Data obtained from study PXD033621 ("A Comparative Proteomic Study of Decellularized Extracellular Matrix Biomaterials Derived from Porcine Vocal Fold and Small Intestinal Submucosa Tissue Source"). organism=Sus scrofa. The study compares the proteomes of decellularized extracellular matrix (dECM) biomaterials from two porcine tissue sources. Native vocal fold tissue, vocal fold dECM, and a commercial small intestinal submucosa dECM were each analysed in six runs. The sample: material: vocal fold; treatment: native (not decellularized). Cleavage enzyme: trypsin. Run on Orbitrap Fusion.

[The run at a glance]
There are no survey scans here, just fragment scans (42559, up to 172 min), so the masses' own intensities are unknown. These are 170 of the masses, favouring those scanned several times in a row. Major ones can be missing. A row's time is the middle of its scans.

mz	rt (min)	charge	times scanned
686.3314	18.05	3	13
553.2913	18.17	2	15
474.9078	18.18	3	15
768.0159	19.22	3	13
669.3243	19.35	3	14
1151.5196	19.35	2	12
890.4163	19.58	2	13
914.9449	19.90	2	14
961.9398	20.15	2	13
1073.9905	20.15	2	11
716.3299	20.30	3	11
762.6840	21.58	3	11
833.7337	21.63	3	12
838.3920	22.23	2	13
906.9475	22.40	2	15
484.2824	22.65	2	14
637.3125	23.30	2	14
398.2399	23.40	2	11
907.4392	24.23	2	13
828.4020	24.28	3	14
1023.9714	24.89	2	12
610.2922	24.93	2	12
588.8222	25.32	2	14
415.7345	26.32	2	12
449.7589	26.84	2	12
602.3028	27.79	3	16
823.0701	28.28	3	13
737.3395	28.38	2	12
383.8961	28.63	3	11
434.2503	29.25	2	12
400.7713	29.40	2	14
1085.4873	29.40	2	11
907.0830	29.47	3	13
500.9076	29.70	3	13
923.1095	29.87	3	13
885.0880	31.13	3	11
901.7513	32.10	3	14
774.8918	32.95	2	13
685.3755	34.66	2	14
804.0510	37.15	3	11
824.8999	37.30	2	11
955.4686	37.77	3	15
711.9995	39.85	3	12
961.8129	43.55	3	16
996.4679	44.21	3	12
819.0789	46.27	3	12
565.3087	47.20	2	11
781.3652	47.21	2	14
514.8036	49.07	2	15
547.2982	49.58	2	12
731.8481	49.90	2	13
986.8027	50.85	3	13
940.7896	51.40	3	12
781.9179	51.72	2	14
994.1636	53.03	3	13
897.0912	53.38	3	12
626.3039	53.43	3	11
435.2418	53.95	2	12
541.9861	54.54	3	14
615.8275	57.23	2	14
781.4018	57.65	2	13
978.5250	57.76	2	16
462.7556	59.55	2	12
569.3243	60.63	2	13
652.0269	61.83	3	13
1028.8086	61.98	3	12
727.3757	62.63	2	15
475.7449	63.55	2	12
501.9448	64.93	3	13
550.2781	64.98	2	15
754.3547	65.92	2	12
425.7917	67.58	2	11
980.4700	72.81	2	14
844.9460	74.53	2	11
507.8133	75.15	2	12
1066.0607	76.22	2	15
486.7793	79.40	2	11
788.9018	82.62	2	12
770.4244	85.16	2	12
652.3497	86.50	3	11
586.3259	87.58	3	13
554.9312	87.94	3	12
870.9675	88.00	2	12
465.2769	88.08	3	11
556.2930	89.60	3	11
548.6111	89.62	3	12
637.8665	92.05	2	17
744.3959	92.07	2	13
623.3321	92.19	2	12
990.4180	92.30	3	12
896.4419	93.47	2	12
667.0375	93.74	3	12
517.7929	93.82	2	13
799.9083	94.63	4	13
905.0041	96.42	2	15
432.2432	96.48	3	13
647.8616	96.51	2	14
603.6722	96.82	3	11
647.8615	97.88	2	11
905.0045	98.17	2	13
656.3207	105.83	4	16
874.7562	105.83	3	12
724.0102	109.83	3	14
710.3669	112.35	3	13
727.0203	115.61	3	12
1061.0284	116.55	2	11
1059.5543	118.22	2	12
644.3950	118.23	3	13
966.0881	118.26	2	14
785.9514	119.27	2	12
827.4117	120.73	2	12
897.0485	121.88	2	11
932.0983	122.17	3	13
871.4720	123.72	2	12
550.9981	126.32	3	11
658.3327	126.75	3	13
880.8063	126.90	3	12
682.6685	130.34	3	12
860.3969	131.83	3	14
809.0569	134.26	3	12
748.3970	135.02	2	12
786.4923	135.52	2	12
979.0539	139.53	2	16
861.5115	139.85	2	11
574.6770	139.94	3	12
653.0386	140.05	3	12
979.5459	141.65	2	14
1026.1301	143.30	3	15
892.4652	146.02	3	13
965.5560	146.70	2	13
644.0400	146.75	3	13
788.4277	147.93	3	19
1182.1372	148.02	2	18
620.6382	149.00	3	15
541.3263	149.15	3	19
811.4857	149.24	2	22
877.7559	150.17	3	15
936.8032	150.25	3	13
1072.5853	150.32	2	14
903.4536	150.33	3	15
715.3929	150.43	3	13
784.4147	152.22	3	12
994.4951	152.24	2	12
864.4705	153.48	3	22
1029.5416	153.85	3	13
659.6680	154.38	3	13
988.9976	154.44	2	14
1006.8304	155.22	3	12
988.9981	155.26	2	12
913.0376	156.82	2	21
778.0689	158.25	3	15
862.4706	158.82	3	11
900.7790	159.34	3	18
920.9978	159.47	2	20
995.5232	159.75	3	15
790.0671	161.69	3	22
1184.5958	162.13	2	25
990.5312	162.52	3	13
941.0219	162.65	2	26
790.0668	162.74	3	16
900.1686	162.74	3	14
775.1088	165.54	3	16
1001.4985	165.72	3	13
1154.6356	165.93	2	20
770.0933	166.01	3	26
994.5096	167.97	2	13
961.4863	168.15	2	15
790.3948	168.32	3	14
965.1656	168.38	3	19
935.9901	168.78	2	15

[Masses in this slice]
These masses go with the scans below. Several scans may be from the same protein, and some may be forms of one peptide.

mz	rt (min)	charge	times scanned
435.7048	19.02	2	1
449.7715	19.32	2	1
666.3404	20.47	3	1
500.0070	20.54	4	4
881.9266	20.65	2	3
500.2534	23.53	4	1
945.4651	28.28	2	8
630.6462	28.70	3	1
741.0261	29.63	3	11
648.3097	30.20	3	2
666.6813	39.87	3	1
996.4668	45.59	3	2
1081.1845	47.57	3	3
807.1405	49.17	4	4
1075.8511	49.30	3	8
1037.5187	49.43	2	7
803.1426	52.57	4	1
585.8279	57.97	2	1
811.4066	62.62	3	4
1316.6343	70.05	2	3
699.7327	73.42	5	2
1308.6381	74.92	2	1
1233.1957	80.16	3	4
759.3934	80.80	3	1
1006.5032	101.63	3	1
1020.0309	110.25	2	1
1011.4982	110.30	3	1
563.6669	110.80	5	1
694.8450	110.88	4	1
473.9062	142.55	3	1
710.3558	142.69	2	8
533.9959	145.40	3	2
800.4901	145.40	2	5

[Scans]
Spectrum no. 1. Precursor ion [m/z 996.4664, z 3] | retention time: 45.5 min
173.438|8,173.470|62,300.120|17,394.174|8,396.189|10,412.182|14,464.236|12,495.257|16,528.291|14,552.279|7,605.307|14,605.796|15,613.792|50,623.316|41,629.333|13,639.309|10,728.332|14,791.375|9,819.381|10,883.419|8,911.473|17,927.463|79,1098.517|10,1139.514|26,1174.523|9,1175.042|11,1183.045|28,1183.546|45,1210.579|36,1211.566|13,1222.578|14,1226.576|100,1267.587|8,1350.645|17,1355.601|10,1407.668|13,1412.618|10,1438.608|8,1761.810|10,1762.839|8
First choice: GPP[Oxidation]GAVGAP[Oxidation]GPQGFQGPAGEP[Oxidation]GEP[Oxidation]GQTGPAGAR
ID confidence: unlikely
Source protein: Collagen type I alpha 2 chain (COL1A2, A0A8W4FM91), if the peptide is right
Peak labels:
528.291	y6
629.333	y7
927.463	y10
464.236	y10++
1226.576	y13
613.792	y13++
819.381	y18++
1183.045	y25++
396.189	b5
495.257	b6
552.279	b7
623.316	b8
1222.578	b14
1350.645	b15
1407.668	b16
1761.810	b20
1174.523	y25-NH3++
605.307	b8-H2O
300.120	int(GEP[Oxidation])
1183.546	y25++ iso1

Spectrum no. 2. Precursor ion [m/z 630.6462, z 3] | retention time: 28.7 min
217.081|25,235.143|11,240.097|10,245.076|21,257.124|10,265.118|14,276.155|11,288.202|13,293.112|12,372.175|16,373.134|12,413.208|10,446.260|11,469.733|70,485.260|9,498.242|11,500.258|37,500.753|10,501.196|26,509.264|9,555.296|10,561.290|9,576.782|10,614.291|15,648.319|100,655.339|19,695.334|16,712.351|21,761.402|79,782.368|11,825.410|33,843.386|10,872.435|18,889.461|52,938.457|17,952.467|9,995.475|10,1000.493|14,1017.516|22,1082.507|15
First choice: IGPP[Oxidation]GP[Oxidation]SGISGP[Oxidation]P[Oxidation]GPP[Oxidation]GP[Oxidation]AGK
ID confidence: unlikely
Not ruled out: IGPP[Oxidation]GP[Oxidation]SGISGP[Oxidation]P[Oxidation]GP[Oxidation]P[Oxidation]GPAGK, unlikely; IGP[Oxidation]P[Oxidation]GPSGISGP[Oxidation]P[Oxidation]GP[Oxidation]P[Oxidation]GPAGK, unlikely; IGP[Oxidation]P[Oxidation]GPSGISGP[Oxidation]P[Oxidation]GPP[Oxidation]GP[Oxidation]AGK, unlikely
Positional isomers that this scan does not fully resolve.
Source protein: Collagen type I alpha 2 chain (COL1A2, A0A8W4FM91), if the peptide is right
Peak labels (top candidate):
655.339	y7
712.351	y8
825.410	y9
413.208	y9++
938.457	y10
469.733	y10++
995.475	y11
498.242	y11++
1082.507	y12
695.334	b8
952.467	b11

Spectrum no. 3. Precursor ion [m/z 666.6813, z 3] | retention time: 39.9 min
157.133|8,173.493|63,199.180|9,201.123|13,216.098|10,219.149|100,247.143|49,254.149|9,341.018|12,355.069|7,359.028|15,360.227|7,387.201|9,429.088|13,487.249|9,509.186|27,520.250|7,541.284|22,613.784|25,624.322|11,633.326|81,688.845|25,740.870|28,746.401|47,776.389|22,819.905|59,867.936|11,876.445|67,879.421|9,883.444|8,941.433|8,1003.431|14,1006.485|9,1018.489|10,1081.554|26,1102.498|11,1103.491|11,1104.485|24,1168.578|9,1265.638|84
First choice: FVLSASQPSPTHPSSSIQK
ID confidence: probable
Source protein: Inter-alpha-trypsin inhibitor heavy chain H1 (ITIH1, Q29052)
Peak labels:
746.401	y7
1081.554	y10
541.284	y10++
1265.638	y12
633.326	y12++
740.870	y14++
776.389	y15++
819.905	y16++
876.445	y17++
247.143	b2
360.227	b3
624.322	y12-H2O++
688.845	y13-NH3++
867.936	y17-NH3++
219.149	a2
201.123	int(LS)
216.098	int(SQ)
520.250	int(PSPTH)

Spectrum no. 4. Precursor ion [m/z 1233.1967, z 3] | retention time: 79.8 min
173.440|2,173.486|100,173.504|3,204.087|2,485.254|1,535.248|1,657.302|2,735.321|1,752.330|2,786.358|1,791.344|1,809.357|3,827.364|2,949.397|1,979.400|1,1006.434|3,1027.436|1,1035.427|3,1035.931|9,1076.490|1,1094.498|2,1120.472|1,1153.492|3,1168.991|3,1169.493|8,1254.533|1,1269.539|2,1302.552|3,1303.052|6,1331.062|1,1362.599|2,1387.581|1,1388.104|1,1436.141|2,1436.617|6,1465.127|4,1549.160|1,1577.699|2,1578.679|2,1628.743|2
First choice: GSQGSQGPAGPP[Oxidation]GPP[Oxidation]GPP[Oxidation]GP[Oxidation]P[Oxidation]GPSGGGYDFGYEGDFYR
ID confidence: unlikely
Source protein: Collagen type I alpha 2 chain (COL1A2, A0A8W4FM91), if the peptide is right
Peak labels:
485.254	y3
657.302	y5
949.397	y7
1006.434	y8
1153.492	y9
1035.427	y19++
1120.472	y21++
1168.991	y22++
1302.552	y25++
1331.062	y26++
1387.581	y27++
827.364	b10
1094.498	b13
1628.743	b19
752.330	b9-H2O
809.357	b10-H2O
1076.490	b13-H2O
1169.493	y22++ iso1
1303.052	y25++ iso1

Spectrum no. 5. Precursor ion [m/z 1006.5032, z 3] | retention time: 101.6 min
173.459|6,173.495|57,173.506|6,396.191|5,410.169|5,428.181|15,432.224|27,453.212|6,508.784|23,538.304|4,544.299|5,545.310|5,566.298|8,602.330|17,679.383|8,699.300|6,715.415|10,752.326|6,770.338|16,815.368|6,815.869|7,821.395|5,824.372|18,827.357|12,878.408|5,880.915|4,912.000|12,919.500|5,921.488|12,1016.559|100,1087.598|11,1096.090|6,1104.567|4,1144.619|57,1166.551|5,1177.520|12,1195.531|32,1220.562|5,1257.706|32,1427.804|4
First choice: GPSGEP[Oxidation]GTAGPP[Oxidation]GTP[Oxidation]GPQGILGAPGFLGLP[Oxidation]GSR
ID confidence: unlikely
Source protein: Collagen type I alpha 2 chain (COL1A2, A0A8W4FM91), if the peptide is right
Peak labels:
432.224	y4
545.310	y5
602.330	y6
715.415	y7
919.500	y9
1016.559	y10
508.784	y10++
1087.598	y11
544.299	y11++
1144.619	y12
1257.706	y13
1427.804	y15
912.000	y19++
1096.090	y23++
428.181	b5
699.300	b8
770.338	b9
827.357	b10
1195.531	b14
410.169	b5-H2O
752.326	b9-H2O
1177.520	b14-H2O
396.191	int(P[Oxidation]GPQ)
453.212	int(P[Oxidation]GPQG)
566.298	int(P[Oxidation]GPQGI)

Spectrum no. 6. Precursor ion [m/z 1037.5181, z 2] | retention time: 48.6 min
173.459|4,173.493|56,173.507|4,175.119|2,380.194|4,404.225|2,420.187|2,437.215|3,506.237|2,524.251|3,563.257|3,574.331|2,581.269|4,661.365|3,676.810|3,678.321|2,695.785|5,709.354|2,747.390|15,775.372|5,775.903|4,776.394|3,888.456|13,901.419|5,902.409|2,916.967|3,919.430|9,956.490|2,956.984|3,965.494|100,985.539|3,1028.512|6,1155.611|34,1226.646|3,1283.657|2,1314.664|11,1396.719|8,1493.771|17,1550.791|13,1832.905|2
First choice: none found

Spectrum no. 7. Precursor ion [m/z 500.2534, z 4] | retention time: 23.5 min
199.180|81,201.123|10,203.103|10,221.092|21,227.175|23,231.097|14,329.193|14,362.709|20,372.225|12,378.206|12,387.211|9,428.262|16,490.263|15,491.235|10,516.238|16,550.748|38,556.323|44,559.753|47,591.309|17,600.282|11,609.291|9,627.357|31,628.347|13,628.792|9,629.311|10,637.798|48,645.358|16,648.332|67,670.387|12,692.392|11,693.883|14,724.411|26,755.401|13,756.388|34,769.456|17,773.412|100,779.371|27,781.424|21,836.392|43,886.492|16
First choice: HGN[Deamidated]RGEPGPAGSVGPAGAVGPR
ID confidence: likely
Source protein: Collagen type I alpha 2 chain (COL1A2, A0A8W4FM91), if the peptide is right
Peak labels:
329.193	y3
428.262	y4
556.323	y6
627.357	y7
724.411	y8
362.709	y8++
781.424	y9
516.238	b11++
559.753	b12++
609.291	b13++
637.798	b14++
550.748	b12-H2O++
600.282	b13-H2O++
628.792	b14-H2O++

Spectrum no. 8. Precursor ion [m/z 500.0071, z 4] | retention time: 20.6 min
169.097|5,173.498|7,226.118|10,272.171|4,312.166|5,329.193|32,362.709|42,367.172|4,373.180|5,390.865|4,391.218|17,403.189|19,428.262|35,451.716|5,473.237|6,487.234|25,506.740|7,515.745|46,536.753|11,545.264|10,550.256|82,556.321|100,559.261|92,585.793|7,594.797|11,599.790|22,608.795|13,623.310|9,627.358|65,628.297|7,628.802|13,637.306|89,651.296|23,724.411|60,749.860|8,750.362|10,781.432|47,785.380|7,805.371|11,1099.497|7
First choice: HGNRGEPGPAGSVGPAGAVGPR
ID confidence: confident
Source protein: Collagen type I alpha 2 chain (COL1A2, A0A8W4FM91)
Peak labels:
272.171	y2
329.193	y3
428.262	y4
556.321	y6
627.358	y7
724.411	y8
362.709	y8++
781.432	y9
391.218	y9++
651.296	b6
805.371	b8
403.189	b8++
451.716	b9++
487.234	b10++
515.745	b11++
559.261	b12++
373.180	b12+++
608.795	b13++
637.306	b14++
749.860	b17++
785.380	b18++
312.166	y3-NH3
506.740	b11-H2O++
1099.497	b12-H2O
550.256	b12-H2O++
599.790	b13-H2O++
628.297	b14-H2O++
169.097	int(PA)
226.118	int(GPA)
750.362	b17++ iso1

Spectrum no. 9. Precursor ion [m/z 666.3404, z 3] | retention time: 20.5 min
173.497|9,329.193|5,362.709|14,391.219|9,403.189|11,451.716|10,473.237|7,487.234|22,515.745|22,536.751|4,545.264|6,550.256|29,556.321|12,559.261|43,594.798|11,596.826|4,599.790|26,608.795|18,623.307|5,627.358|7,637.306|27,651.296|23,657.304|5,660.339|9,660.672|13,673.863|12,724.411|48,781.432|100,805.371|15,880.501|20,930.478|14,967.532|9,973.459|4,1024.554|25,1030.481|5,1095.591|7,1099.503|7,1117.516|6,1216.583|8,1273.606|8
Same neutral mass as scan 8, in a different charge state and at about the same time. The peaks in common include that scan's b14++, y3, y6, y7, y8, y8++, y9 and y9++.
First choice: HGNRGEPGPAGSVGPAGAVGPR
ID confidence: confident
Source protein: Collagen type I alpha 2 chain (COL1A2, A0A8W4FM91)
Peak labels:
329.193	y3
556.321	y6
627.358	y7
724.411	y8
362.709	y8++
781.432	y9
391.219	y9++
880.501	y10
967.532	y11
1024.554	y12
1095.591	y13
596.826	y14++
673.863	y16++
930.478	y21++
651.296	b6
805.371	b8
403.189	b8++
451.716	b9++
973.459	b10
487.234	b10++
1030.481	b11
515.745	b11++
1117.516	b12
559.261	b12++
1216.583	b13
608.795	b13++
1273.606	b14
637.306	b14++
1099.503	b12-H2O
550.256	b12-H2O++
599.790	b13-H2O++
660.339	precursor-H2O+++
660.672	precursor-H2O+++ iso1

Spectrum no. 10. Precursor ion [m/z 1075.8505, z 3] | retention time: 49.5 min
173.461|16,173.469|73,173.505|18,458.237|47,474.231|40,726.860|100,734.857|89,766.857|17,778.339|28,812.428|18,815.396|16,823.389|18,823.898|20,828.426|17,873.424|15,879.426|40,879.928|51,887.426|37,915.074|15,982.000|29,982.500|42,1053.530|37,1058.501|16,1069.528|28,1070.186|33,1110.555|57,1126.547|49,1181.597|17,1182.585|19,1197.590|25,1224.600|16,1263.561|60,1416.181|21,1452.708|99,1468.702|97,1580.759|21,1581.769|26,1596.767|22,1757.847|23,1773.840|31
First choice: no reliable match

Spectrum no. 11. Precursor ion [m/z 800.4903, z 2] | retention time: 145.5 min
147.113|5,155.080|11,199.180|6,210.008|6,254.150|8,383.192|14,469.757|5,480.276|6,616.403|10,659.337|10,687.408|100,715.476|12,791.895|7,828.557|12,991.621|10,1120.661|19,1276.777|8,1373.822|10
First choice: LLPGVEYLVSVIAVK
ID confidence: confident
Source protein: Tenascin (TNC, Q29116)
Peak labels:
147.113	y1
616.403	y6
715.476	y7
828.557	y8
991.621	y9
1120.661	y10
1373.822	y13
687.408	y13++
199.180	a2
155.080	int(PG)
254.150	int(PGV)
383.192	int(PGVE)
659.337	int(PGVEYL)

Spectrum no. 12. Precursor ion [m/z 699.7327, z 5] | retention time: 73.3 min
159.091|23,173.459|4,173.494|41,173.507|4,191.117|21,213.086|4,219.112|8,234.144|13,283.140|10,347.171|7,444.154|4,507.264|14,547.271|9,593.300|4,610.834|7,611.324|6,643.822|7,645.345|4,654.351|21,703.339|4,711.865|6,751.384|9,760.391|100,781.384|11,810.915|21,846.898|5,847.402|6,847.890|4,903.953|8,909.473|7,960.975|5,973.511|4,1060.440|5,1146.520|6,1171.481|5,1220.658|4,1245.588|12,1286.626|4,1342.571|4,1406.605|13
First choice: AFQFVETHGEVC[Carboxymethyl]PANWTPDSPTIKPHPTDSK
ID confidence: confident
Source protein: Thioredoxin-dependent peroxide reductase, mitochondrial (PRDX3, A0A8D1EPU4)
Peak labels:
234.144	y2
547.271	y5
781.384	y7
909.473	y8
1220.658	y11
610.834	y11++
654.351	y12++
711.865	y13++
760.391	y14++
507.264	y14+++
810.915	y15++
903.953	y16++
960.975	y17++
219.112	b2
347.171	b3
1146.520	b10
1245.588	b11
1406.605	b12
645.345	y12-H2O++
751.384	y14-H2O++
191.117	a2
213.086	int(PD)
283.140	int(PAN)
444.154	int(C[Carboxymethyl]PAN)
159.091	imm W

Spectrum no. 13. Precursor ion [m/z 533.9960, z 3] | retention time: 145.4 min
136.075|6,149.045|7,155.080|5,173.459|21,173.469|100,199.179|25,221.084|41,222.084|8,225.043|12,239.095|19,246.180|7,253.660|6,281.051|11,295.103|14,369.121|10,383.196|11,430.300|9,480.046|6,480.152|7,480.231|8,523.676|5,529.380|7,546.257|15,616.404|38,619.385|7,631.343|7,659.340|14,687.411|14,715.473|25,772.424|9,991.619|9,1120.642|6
Same neutral mass as scan 11, at another charge and at about the same time. The peaks in common include that scan's y6, y7, y9, y10 and y13++.
First choice: LLPGVEYLVSVIAVK
ID confidence: confident
Source protein: Tenascin (TNC, Q29116)
Peak labels:
246.180	y2
430.300	y4
529.380	y5
616.404	y6
715.473	y7
991.619	y9
1120.642	y10
687.411	y13++
772.424	b7
199.179	a2
383.196	int(PGVE)
546.257	int(PGVEY)
659.340	int(PGVEYL)
136.075	imm Y

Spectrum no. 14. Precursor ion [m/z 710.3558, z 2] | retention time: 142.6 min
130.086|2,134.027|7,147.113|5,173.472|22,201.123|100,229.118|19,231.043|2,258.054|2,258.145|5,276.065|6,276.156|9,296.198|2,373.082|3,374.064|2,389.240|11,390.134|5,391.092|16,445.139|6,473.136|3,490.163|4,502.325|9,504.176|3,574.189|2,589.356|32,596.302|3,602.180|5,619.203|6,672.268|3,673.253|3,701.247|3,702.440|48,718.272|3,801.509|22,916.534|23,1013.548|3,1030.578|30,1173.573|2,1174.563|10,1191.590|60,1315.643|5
First choice: DIC[Carboxymethyl]NDVLSLLEK
ID confidence: confident
Source protein: Tyrosine 3-monooxygenase/tryptophan 5-monooxygenase activation protein zeta (YWHAZ, A0A8D0K004)
Peak labels:
147.113	y1
276.156	y2
389.240	y3
502.325	y4
589.356	y5
702.440	y6
801.509	y7
916.534	y8
1030.578	y9
1191.590	y10
596.302	y10++
229.118	b2
390.134	b3
504.176	b4
619.203	b5
718.272	b6
130.086	y1-NH3
258.145	y2-H2O
1013.548	y9-NH3
1173.573	y10-H2O
1174.563	y10-NH3
602.180	b5-NH3
701.247	b6-NH3
201.123	a2
276.065	int(C[Carboxymethyl]N)
391.092	int(C[Carboxymethyl]ND)
490.163	int(C[Carboxymethyl]NDV)

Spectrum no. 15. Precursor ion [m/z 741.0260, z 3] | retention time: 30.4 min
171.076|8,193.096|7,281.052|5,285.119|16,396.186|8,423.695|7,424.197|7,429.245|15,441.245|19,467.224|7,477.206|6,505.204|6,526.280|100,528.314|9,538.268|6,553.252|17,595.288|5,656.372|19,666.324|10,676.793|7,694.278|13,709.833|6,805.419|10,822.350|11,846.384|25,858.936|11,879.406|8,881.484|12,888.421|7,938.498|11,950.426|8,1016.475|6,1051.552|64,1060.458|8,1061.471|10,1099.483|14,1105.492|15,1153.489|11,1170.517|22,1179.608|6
First choice: GYP[Oxidation]GNP[Oxidation]GPAGAAGAP[Oxidation]GPQGAVGPAGK
ID confidence: unlikely
Source protein: Collagen type I alpha 2 chain (COL1A2, A0A8W4FM91), if the peptide is right
Peak labels:
429.245	y5
528.314	y6
656.372	y8
881.484	y10
441.245	y10++
938.498	y11
1051.552	y12
526.280	y12++
1179.608	y14
858.936	y21++
505.204	b5
1099.483	b13
1170.517	b14
1153.489	b14-NH3
193.096	a2
477.206	a5
171.076	int(P[Oxidation]G)
285.119	int(P[Oxidation]GN)
396.186	int(P[Oxidation]GPQ)
467.224	int(P[Oxidation]GPAGA)

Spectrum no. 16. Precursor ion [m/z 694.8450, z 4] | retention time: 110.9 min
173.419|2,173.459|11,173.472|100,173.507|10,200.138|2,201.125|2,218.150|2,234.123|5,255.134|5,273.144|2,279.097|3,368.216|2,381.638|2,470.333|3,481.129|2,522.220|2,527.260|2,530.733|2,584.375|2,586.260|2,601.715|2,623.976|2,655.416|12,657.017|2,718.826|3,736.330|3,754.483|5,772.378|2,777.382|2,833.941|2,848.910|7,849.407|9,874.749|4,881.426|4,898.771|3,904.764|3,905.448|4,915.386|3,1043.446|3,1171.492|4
First choice: IYEDHDAAQQLQGFYDQVANPLLK
ID confidence: probable
Source protein: a variant or close relative of Inter-alpha-trypsin inhibitor heavy chain H1 (ITIH1, Q29052)
Peak labels:
470.333	y4
584.375	y5
655.416	y6
754.483	y7
915.386	b8
1043.446	b9
522.220	b9++
1171.492	b10
586.260	b10++

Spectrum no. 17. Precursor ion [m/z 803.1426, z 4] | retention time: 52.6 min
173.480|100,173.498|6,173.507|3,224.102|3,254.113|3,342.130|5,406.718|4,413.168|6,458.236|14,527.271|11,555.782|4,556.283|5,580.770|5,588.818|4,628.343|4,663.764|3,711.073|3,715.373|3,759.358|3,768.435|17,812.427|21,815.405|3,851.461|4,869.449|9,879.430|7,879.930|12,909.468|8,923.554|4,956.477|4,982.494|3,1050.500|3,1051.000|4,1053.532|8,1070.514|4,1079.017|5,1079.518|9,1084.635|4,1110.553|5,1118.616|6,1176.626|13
First choice: GPSGPPGPDGNKGEP[Oxidation]GVLGAP[Oxidation]GTAGPSGPSGLPGER
ID confidence: unlikely
Not ruled out: GPSGPP[Oxidation]GPDGNKGEPGVLGAP[Oxidation]GTAGPSGPSGLPGER, unlikely
Positional isomers that this scan does not fully resolve.
Source protein: Collagen type I alpha 2 chain (COL1A2, A0A8W4FM91), if the peptide is right
Peak labels (top candidate):
458.236	y4
628.343	y6
715.373	y7
812.427	y8
406.718	y8++
869.449	y9
956.477	y10
1053.532	y11
527.271	y11++
1110.553	y12
555.782	y12++
815.405	b18++
879.430	b20++
1050.500	b24++
1079.017	b25++
224.102	b3-H2O
1070.514	b25-NH3++
556.283	y12++ iso1
879.930	b20++ iso1
1051.000	b24++ iso1
1079.518	b25++ iso1

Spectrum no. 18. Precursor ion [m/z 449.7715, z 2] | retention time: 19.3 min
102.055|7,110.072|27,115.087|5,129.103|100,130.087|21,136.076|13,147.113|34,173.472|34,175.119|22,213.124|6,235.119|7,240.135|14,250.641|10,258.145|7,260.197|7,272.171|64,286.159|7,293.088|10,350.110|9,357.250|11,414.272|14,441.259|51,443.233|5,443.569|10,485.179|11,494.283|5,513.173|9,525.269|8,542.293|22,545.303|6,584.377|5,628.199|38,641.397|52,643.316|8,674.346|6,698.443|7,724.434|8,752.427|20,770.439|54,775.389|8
First choice: KEGGLGPLK
ID confidence: confident
Source protein: Peroxiredoxin-2 (PRDX2, A0A4X1THN3)
Peak labels:
147.113	y1
260.197	y2
357.250	y3
414.272	y4
584.377	y6
641.397	y7
770.439	y8
258.145	b2
542.293	b6
752.427	b8
129.103	y1-H2O
130.087	y1-NH3
240.135	b2-H2O
525.269	b6-NH3
724.434	a8
441.259	precursor-NH3++
102.055	imm E

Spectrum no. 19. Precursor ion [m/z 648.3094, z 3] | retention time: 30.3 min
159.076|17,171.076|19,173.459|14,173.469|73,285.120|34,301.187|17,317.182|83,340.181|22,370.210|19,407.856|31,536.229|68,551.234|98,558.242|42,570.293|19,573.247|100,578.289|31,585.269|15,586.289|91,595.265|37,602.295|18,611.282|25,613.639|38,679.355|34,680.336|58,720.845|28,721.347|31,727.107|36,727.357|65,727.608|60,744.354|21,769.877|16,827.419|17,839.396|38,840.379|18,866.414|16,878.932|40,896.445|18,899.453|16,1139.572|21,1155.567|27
First choice: GEP[Oxidation]GNIGFP[Oxidation]GP[Oxidation]KGPTGDP[Oxidation]GK
ID confidence: unlikely
Source protein: Collagen type I alpha 2 chain (COL1A2, A0A8W4FM91), if the peptide is right
Peak labels:
317.182	y3
744.354	y8
1155.567	y12
578.289	y12++
680.336	y14++
878.932	y18++
586.289	y18+++
573.247	y6-NH3
159.076	a2
285.120	int(P[Oxidation]GN)
602.295	int(P[Oxidation]GNIGF)

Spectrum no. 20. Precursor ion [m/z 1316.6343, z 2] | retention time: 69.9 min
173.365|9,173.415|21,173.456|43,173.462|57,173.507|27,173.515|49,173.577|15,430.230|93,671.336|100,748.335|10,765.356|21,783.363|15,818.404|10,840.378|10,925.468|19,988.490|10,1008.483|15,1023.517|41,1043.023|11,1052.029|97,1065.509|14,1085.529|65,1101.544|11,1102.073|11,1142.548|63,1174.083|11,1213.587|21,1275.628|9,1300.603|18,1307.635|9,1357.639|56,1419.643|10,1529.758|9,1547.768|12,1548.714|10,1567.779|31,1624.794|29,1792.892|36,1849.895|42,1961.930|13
First choice: GNDGSVGPVGPAGPIGSAGPP[Oxidation]GFP[Oxidation]GAP[Oxidation]GP[Oxidation]K
ID confidence: likely
Source protein: Collagen type I alpha 2 chain (COL1A2, A0A8W4FM91), if the peptide is right
Peak labels:
430.230	y4
671.336	y7
818.404	y8
988.490	y10
1085.529	y11
1142.548	y12
1213.587	y13
1300.603	y14
1357.639	y15
1567.779	y17
1624.794	y18
1792.892	y20
1849.895	y21
925.468	y21++
1023.517	y23++
1052.029	y24++
783.363	b9
840.378	b10
1008.483	b12
1065.509	b13
1275.628	b15
1547.768	b19
1961.930	b23
1043.023	y24-H2O++
765.356	b9-H2O
1529.758	b19-H2O
1307.635	precursor-H2O++

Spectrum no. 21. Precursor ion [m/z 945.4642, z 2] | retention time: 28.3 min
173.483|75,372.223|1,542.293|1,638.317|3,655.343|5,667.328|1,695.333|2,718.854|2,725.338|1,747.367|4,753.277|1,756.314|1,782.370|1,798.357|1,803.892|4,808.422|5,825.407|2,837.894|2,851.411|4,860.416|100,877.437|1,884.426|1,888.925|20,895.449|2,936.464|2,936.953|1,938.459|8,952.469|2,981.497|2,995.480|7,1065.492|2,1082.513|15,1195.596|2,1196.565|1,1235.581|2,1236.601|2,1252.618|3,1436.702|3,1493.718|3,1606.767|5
First choice: IGP[Oxidation]P[Oxidation]GPSGISGP[Oxidation]P[Oxidation]GP[Oxidation]P[Oxidation]GPAGK
ID confidence: likely
Source protein: Collagen type I alpha 2 chain (COL1A2, A0A8W4FM91), if the peptide is right
Peak labels:
372.223	y4
542.293	y6
655.343	y7
825.407	y9
938.459	y10
995.480	y11
1082.513	y12
1195.596	y13
1252.618	y14
1436.702	y16
718.854	y16++
1493.718	y17
747.367	y17++
1606.767	y18
803.892	y18++
860.416	y19++
888.925	y20++
638.317	b7
695.333	b8
808.422	b9
895.449	b10
952.469	b11
1235.581	b14
1065.492	y12-NH3
851.411	y19-H2O++
877.437	b10-H2O
936.464	precursor-H2O++
936.953	precursor-NH3++

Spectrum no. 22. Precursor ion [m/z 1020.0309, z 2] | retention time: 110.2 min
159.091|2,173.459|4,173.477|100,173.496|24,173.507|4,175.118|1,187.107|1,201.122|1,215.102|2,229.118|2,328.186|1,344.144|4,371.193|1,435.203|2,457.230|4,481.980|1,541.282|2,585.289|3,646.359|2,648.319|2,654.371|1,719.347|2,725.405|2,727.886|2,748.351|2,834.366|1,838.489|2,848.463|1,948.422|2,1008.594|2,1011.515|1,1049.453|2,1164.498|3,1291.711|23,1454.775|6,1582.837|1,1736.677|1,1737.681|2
First choice: DVELQYPADAVLALTQHR
ID confidence: confident
Source protein: Inter-alpha-trypsin inhibitor heavy chain H1 (ITIH1, Q29052)
Peak labels:
175.118	y1
541.282	y4
654.371	y5
725.405	y6
838.489	y7
1008.594	y9
1291.711	y12
646.359	y12++
1454.775	y13
727.886	y13++
1582.837	y14
848.463	y15++
215.102	b2
344.144	b3
457.230	b4
585.289	b5
748.351	b6
187.107	a2
1011.515	precursor-NH3++
371.193	int(ELQ)

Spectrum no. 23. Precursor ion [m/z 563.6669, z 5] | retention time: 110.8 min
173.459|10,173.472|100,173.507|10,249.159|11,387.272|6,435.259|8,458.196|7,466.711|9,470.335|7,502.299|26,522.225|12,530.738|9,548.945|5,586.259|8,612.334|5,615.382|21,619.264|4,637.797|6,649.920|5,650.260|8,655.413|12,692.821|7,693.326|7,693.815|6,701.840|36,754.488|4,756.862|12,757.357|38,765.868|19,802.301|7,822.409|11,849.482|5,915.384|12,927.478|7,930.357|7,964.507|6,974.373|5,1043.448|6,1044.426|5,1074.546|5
First choice: IYEDHDAAQQLQGFYDQVANPLLK with a calcium ion in place of two protons (+37.947 Da); the site is not settled
ID confidence: possible
Source protein: a variant or close relative of Inter-alpha-trypsin inhibitor heavy chain H1 (ITIH1, Q29052), if the peptide is right
Peak labels:
470.335	y4
655.413	y6
754.488	y7
701.840	y12++
765.868	y13++
822.409	y14++
915.384	b8
458.196	b8++
1043.448	b9
522.225	b9++
586.259	b10++
693.326	y12-NH3++
756.862	y13-H2O++
757.357	y13-NH3++
249.159	a2

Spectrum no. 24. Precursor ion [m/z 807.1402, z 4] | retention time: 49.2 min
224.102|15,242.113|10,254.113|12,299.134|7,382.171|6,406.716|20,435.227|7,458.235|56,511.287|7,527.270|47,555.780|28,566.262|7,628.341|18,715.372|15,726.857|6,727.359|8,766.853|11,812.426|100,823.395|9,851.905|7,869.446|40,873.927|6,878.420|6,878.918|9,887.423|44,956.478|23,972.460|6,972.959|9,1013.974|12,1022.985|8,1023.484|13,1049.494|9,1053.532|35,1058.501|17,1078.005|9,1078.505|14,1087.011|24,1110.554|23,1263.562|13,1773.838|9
First choice: GPSGPP[Oxidation]GPDGNKGEP[Oxidation]GVLGAP[Oxidation]GTAGPSGPSGLPGER
ID confidence: likely
Source protein: Collagen type I alpha 2 chain (COL1A2, A0A8W4FM91), if the peptide is right
Peak labels:
458.235	y4
628.341	y6
715.372	y7
812.426	y8
406.716	y8++
869.446	y9
435.227	y9++
956.478	y10
1053.532	y11
527.270	y11++
1110.554	y12
555.780	y12++
726.857	y16++
242.113	b3
299.134	b4
566.262	b7
1263.562	b14
766.853	b17++
823.395	b18++
851.905	b19++
1773.838	b20
887.423	b20++
972.460	b22++
1022.985	b23++
1058.501	b24++
1087.011	b25++
224.102	b3-H2O
878.420	b20-H2O++
878.918	b20-NH3++
1013.974	b23-H2O++
1049.494	b24-H2O++
1078.005	b25-H2O++
1078.505	b25-NH3++
511.287	int(P[Oxidation]GVLGA)
727.359	y16++ iso1
972.959	b22++ iso1
1023.484	b23++ iso1

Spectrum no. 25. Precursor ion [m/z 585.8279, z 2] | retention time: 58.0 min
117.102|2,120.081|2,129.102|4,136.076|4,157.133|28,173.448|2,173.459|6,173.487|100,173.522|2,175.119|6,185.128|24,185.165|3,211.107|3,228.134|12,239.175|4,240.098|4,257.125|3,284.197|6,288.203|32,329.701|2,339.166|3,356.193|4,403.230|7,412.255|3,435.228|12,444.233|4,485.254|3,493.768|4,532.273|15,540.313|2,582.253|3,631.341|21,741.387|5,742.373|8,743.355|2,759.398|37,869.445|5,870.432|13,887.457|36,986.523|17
First choice: ALVQQVEDLR
ID confidence: confident
Source protein: Apolipoprotein A-IV (APOA4, O46409)
Peak labels:
175.119	y1
288.203	y2
403.230	y3
532.273	y4
631.341	y5
759.398	y6
887.457	y7
444.233	y7++
986.523	y8
493.768	y8++
185.128	b2
284.197	b3
412.255	b4
540.313	b5
741.387	y6-H2O
742.373	y6-NH3
869.445	y7-H2O
870.432	y7-NH3
435.228	y7-H2O++
485.254	y8-NH3++
157.133	a2
228.134	int(VQ)
257.125	int(QQ)
356.193	int(VQQ)

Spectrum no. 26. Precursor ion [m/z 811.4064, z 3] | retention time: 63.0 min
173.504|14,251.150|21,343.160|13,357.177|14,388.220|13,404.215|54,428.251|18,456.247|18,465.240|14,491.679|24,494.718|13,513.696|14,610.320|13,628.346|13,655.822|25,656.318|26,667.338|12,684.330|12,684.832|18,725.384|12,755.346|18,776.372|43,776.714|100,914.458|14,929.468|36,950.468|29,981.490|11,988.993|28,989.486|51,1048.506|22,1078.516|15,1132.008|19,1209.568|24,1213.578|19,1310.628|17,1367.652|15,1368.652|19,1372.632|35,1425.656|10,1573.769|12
First choice: GEVGLP[Oxidation]GVSGPVGP[Oxidation]P[Oxidation]GNP[Oxidation]GANGLP[Oxidation]GAK
ID confidence: unlikely
Source protein: Collagen type I alpha 2 chain (COL1A2, A0A8W4FM91), if the peptide is right
Peak labels:
388.220	y4
1310.628	y14
655.822	y14++
1367.652	y15
684.330	y15++
988.993	y22++
343.160	b4
456.247	b5
725.384	b8
428.251	a5
656.318	y14++ iso1
684.832	y15++ iso1
1368.652	y15 iso1

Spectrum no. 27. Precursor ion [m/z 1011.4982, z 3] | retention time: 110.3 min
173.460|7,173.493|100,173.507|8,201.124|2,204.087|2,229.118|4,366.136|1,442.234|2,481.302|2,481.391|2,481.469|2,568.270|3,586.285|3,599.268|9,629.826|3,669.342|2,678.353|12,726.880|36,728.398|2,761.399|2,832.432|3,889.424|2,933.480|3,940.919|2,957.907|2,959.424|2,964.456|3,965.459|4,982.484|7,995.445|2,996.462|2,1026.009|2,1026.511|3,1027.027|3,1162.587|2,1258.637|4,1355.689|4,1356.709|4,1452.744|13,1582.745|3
First choice: ELQNTPDAIPESGVEPPPLDTAWVEATR
ID confidence: probable
Source protein: 26S proteasome regulatory subunit Rpn7 N-terminal domain-containing protein (A0A8D0N714)
Peak labels:
761.399	y6
832.432	y7
933.480	y8
1258.637	y11
629.826	y11++
1355.689	y12
678.353	y12++
1452.744	y13
726.880	y13++
1026.009	y19++
586.285	b5
982.484	b9
669.342	y12-H2O++
568.270	b5-H2O
965.459	b9-NH3
599.268	int(PESGVE)
1026.511	y19++ iso1

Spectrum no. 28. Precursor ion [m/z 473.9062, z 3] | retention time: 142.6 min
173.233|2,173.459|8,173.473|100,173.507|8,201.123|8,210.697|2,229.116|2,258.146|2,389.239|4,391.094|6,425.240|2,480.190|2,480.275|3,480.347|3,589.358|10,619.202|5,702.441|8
Same neutral mass as scan 14, at another charge and at about the same time. The peaks in common include scan 14's b2, b5, y3, y5 and y6.
First choice: DIC[Carboxymethyl]NDVLSLLEK
ID confidence: probable
Source protein: Tyrosine 3-monooxygenase/tryptophan 5-monooxygenase activation protein zeta (YWHAZ, A0A8D0K004)
Peak labels:
389.239	y3
589.358	y5
702.441	y6
229.116	b2
619.202	b5
258.146	y2-H2O
201.123	a2
391.094	int(C[Carboxymethyl]ND)

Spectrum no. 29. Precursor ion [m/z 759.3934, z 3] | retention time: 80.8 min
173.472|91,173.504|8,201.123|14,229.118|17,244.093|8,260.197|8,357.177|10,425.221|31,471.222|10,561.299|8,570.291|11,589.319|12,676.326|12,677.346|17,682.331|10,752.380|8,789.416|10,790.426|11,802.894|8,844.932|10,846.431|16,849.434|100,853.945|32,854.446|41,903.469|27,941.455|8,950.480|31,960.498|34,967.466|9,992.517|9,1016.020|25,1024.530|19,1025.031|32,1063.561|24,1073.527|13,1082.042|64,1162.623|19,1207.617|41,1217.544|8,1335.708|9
First choice: IDQNVEELKGSLTPYAEELK
ID confidence: confident
Source protein: Apolipoprotein A-IV (APOA4, O46409)
Peak labels:
260.197	y2
589.319	y5
752.380	y6
849.434	y7
425.221	y7++
950.480	y8
1063.561	y9
1207.617	y11
1335.708	y12
789.416	y14++
853.945	y15++
903.469	y16++
960.498	y17++
1024.530	y18++
1082.042	y19++
229.118	b2
357.177	b3
471.222	b4
570.291	b5
941.455	b8
844.932	y15-H2O++
1016.020	y18-NH3++
1073.527	y19-NH3++
201.123	a2
244.093	int(DQ)
854.446	y15++ iso1
1025.031	y18++ iso1

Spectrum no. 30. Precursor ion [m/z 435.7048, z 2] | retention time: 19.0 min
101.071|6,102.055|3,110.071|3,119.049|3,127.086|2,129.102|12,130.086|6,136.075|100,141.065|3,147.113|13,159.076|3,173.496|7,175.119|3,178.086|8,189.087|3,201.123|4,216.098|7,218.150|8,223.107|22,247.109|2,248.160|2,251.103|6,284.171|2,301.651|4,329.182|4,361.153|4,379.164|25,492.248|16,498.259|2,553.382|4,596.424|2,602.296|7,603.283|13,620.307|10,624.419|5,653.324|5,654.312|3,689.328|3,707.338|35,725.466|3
First choice: YSQIC[Carboxymethyl]AK
ID confidence: confident
Source protein: ATP synthase F1 subunit epsilon (A0A8D0X6E8)
Peak labels:
147.113	y1
218.150	y2
620.307	y5
707.338	y6
251.103	b2
379.164	b3
492.248	b4
129.102	y1-H2O
130.086	y1-NH3
201.123	y2-NH3
603.283	y5-NH3
689.328	y6-H2O
361.153	b3-H2O
223.107	a2
216.098	int(SQ)
329.182	int(SQI)
101.071	imm Q
136.075	imm Y

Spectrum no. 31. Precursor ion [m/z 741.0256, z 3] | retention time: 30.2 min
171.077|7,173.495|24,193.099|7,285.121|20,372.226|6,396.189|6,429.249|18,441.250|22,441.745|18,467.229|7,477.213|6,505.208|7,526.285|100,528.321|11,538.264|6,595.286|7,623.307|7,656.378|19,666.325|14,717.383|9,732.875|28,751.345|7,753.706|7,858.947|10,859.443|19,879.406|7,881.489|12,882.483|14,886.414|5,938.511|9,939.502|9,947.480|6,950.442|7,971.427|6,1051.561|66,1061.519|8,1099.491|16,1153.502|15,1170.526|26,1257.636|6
First choice: GYP[Oxidation]GNP[Oxidation]GPAGAAGAP[Oxidation]GPQGAVGPAGK
ID confidence: unlikely
Source protein: Collagen type I alpha 2 chain (COL1A2, A0A8W4FM91), if the peptide is right
Peak labels:
372.226	y4
429.249	y5
528.321	y6
656.378	y8
881.489	y10
441.250	y10++
938.511	y11
1051.561	y12
526.285	y12++
858.947	y21++
505.208	b5
971.427	b11
1099.491	b13
1170.526	b14
1153.502	b14-NH3
193.099	a2
477.213	a5
171.077	int(P[Oxidation]G)
285.121	int(P[Oxidation]GN)
396.189	int(P[Oxidation]GPQ)
467.229	int(P[Oxidation]GPAGA)
859.443	y21++ iso1

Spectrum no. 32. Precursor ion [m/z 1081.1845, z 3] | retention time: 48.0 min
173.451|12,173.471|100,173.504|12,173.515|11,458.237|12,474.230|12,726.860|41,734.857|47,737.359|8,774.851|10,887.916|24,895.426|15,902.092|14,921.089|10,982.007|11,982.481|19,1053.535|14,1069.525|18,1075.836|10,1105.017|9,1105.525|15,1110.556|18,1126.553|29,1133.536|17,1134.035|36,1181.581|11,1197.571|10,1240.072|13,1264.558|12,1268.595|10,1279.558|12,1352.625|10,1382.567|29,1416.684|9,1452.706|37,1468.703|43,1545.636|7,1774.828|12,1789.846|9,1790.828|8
First choice: GPSGP[Oxidation]P[Oxidation]GPDGNKGEP[Oxidation]GVLGAP[Oxidation]GTAGPSGPSGLPGER
ID confidence: unlikely
Not ruled out: GPSGPP[Oxidation]GP[Oxidation]DGNKGEP[Oxidation]GVLGAP[Oxidation]GTAGPSGPSGLPGER, unlikely; GP[Oxidation]SGPP[Oxidation]GPDGNKGEP[Oxidation]GVLGAP[Oxidation]GTAGPSGPSGLPGER, unlikely
Positional isomers that this scan does not fully resolve.
Source protein: Collagen type I alpha 2 chain (COL1A2, A0A8W4FM91), if the peptide is right
Peak labels (top candidate):
458.237	y4
1053.535	y11
1110.556	y12
1452.706	y16
726.860	y16++
982.007	y22++
1279.558	b14
774.851	b17++
1789.846	b20
895.426	b20++

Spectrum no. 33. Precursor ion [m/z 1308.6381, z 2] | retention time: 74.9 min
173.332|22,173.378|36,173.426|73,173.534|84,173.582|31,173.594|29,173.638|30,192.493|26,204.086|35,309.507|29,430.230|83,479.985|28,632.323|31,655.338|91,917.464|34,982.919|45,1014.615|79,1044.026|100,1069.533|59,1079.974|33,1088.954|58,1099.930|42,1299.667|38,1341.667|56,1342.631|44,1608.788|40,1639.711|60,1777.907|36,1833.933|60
First choice: GNDGSVGPVGPAGPIGSAGPP[Oxidation]GFPGAP[Oxidation]GP[Oxidation]K
ID confidence: unlikely
Source protein: Collagen type I alpha 2 chain (COL1A2, A0A8W4FM91), if the peptide is right
Peak labels:
430.230	y4
655.338	y7
1069.533	y11
1341.667	y15
1608.788	y18
1833.933	y21
917.464	y21++
1044.026	y24++

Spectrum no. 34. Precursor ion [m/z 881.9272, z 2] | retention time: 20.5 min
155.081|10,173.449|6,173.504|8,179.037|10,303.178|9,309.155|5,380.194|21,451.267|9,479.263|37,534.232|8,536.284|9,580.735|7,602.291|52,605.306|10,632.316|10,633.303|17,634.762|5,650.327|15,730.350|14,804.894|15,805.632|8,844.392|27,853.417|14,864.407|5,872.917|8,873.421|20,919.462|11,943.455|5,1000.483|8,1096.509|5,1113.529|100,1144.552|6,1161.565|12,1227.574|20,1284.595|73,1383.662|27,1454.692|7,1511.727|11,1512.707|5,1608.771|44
First choice: GPPGAVGNP[Oxidation]GVNGAP[Oxidation]GEAGR
ID confidence: likely
Source protein: Collagen type I alpha 2 chain (COL1A2, A0A8W4FM91), if the peptide is right
Peak labels:
303.178	y3
602.291	y6
730.350	y8
844.392	y9
943.455	y10
1000.483	y11
1113.529	y12
1227.574	y13
1284.595	y14
1383.662	y15
1454.692	y16
1511.727	y17
1608.771	y18
804.894	y18++
853.417	y19++
155.081	b2
309.155	b4
380.194	b5
479.263	b6
536.284	b7
650.327	b8
919.462	b11
1161.565	b14
1096.509	y12-NH3
632.316	b8-H2O
633.303	b8-NH3
451.267	a6
872.917	precursor-H2O++
873.421	precursor-NH3++

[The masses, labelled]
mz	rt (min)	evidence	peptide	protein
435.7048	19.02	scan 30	YSQIC[Carboxymethyl]AK	ATP synthase F1 subunit epsilon (A0A8D0X6E8)
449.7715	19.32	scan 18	KEGGLGPLK	PRDX2
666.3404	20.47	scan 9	HGNRGEPGPAGSVGPAGAVGPR	COL1A2
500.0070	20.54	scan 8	HGNRGEPGPAGSVGPAGAVGPR	COL1A2
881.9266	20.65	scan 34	GPPGAVGNP[Oxidation]GVNGAP[Oxidation]GEAGR (uncertain)	COL1A2, if the peptide is right
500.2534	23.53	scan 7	HGN[Deamidated]RGEPGPAGSVGPAGAVGPR (uncertain)	COL1A2, if the peptide is right
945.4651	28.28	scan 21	IGP[Oxidation]P[Oxidation]GPSGISGP[Oxidation]P[Oxidation]GP[Oxidation]P[Oxidation]GPAGK (uncertain)	COL1A2, if the peptide is right
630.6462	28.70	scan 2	IGPP[Oxidation]GP[Oxidation]SGISGP[Oxidation]P[Oxidation]GPP[Oxidation]GP[Oxidation]AGK (only a guess)	COL1A2, if the peptide is right
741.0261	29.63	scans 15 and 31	GYP[Oxidation]GNP[Oxidation]GPAGAAGAP[Oxidation]GPQGAVGPAGK (only a guess)	COL1A2, if the peptide is right
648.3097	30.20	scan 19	GEP[Oxidation]GNIGFP[Oxidation]GP[Oxidation]KGPTGDP[Oxidation]GK (only a guess)	COL1A2, if the peptide is right
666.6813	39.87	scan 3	FVLSASQPSPTHPSSSIQK	ITIH1
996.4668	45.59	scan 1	GPP[Oxidation]GAVGAP[Oxidation]GPQGFQGPAGEP[Oxidation]GEP[Oxidation]GQTGPAGAR (only a guess)	COL1A2, if the peptide is right
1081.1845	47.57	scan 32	GPSGP[Oxidation]P[Oxidation]GPDGNKGEP[Oxidation]GVLGAP[Oxidation]GTAGPSGPSGLPGER (only a guess)	COL1A2, if the peptide is right
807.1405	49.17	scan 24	GPSGPP[Oxidation]GPDGNKGEP[Oxidation]GVLGAP[Oxidation]GTAGPSGPSGLPGER (uncertain)	COL1A2, if the peptide is right
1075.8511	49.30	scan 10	not assigned	-
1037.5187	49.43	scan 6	not assigned	-
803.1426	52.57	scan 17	GPSGPPGPDGNKGEP[Oxidation]GVLGAP[Oxidation]GTAGPSGPSGLPGER (only a guess)	COL1A2, if the peptide is right
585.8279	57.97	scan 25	ALVQQVEDLR	APOA4
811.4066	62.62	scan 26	GEVGLP[Oxidation]GVSGPVGP[Oxidation]P[Oxidation]GNP[Oxidation]GANGLP[Oxidation]GAK (only a guess)	COL1A2, if the peptide is right
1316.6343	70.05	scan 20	GNDGSVGPVGPAGPIGSAGPP[Oxidation]GFP[Oxidation]GAP[Oxidation]GP[Oxidation]K (uncertain)	COL1A2, if the peptide is right
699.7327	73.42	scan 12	AFQFVETHGEVC[Carboxymethyl]PANWTPDSPTIKPHPTDSK	PRDX3
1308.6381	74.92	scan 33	GNDGSVGPVGPAGPIGSAGPP[Oxidation]GFPGAP[Oxidation]GP[Oxidation]K (only a guess)	COL1A2, if the peptide is right
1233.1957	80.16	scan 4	GSQGSQGPAGPP[Oxidation]GPP[Oxidation]GPP[Oxidation]GP[Oxidation]P[Oxidation]GPSGGGYDFGYEGDFYR (only a guess)	COL1A2, if the peptide is right
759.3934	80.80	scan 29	IDQNVEELKGSLTPYAEELK	APOA4
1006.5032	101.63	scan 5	GPSGEP[Oxidation]GTAGPP[Oxidation]GTP[Oxidation]GPQGILGAPGFLGLP[Oxidation]GSR (only a guess)	COL1A2, if the peptide is right
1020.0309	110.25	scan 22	DVELQYPADAVLALTQHR	ITIH1
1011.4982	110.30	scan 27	ELQNTPDAIPESGVEPPPLDTAWVEATR	26S proteasome regulatory subunit Rpn7 N-terminal domain-containing protein (A0A8D0N714)
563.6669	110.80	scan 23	IYEDHDAAQQLQGFYDQVANPLLK and a calcium ion in place of two protons (+37.947 Da), position not fixed by the fragments (only a guess)	a variant or close relative of ITIH1, if the peptide is right
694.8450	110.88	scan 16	IYEDHDAAQQLQGFYDQVANPLLK	a variant or close relative of ITIH1
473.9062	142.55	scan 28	DIC[Carboxymethyl]NDVLSLLEK	YWHAZ
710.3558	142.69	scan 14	DIC[Carboxymethyl]NDVLSLLEK	YWHAZ
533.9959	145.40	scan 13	LLPGVEYLVSVIAVK	TNC
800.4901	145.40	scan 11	LLPGVEYLVSVIAVK	TNC

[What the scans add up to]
- Scans 3, 16 and 22: 3 peptides of Inter-alpha-trypsin inhibitor heavy chain H1 (ITIH1, Q29052) or of its close relatives. Scan 23 may belong here too.
- Scans 25 and 29: 2 peptides of Apolipoprotein A-IV (APOA4, O46409). These scans cover residues 190-209 and 317-326 of its 382 residues.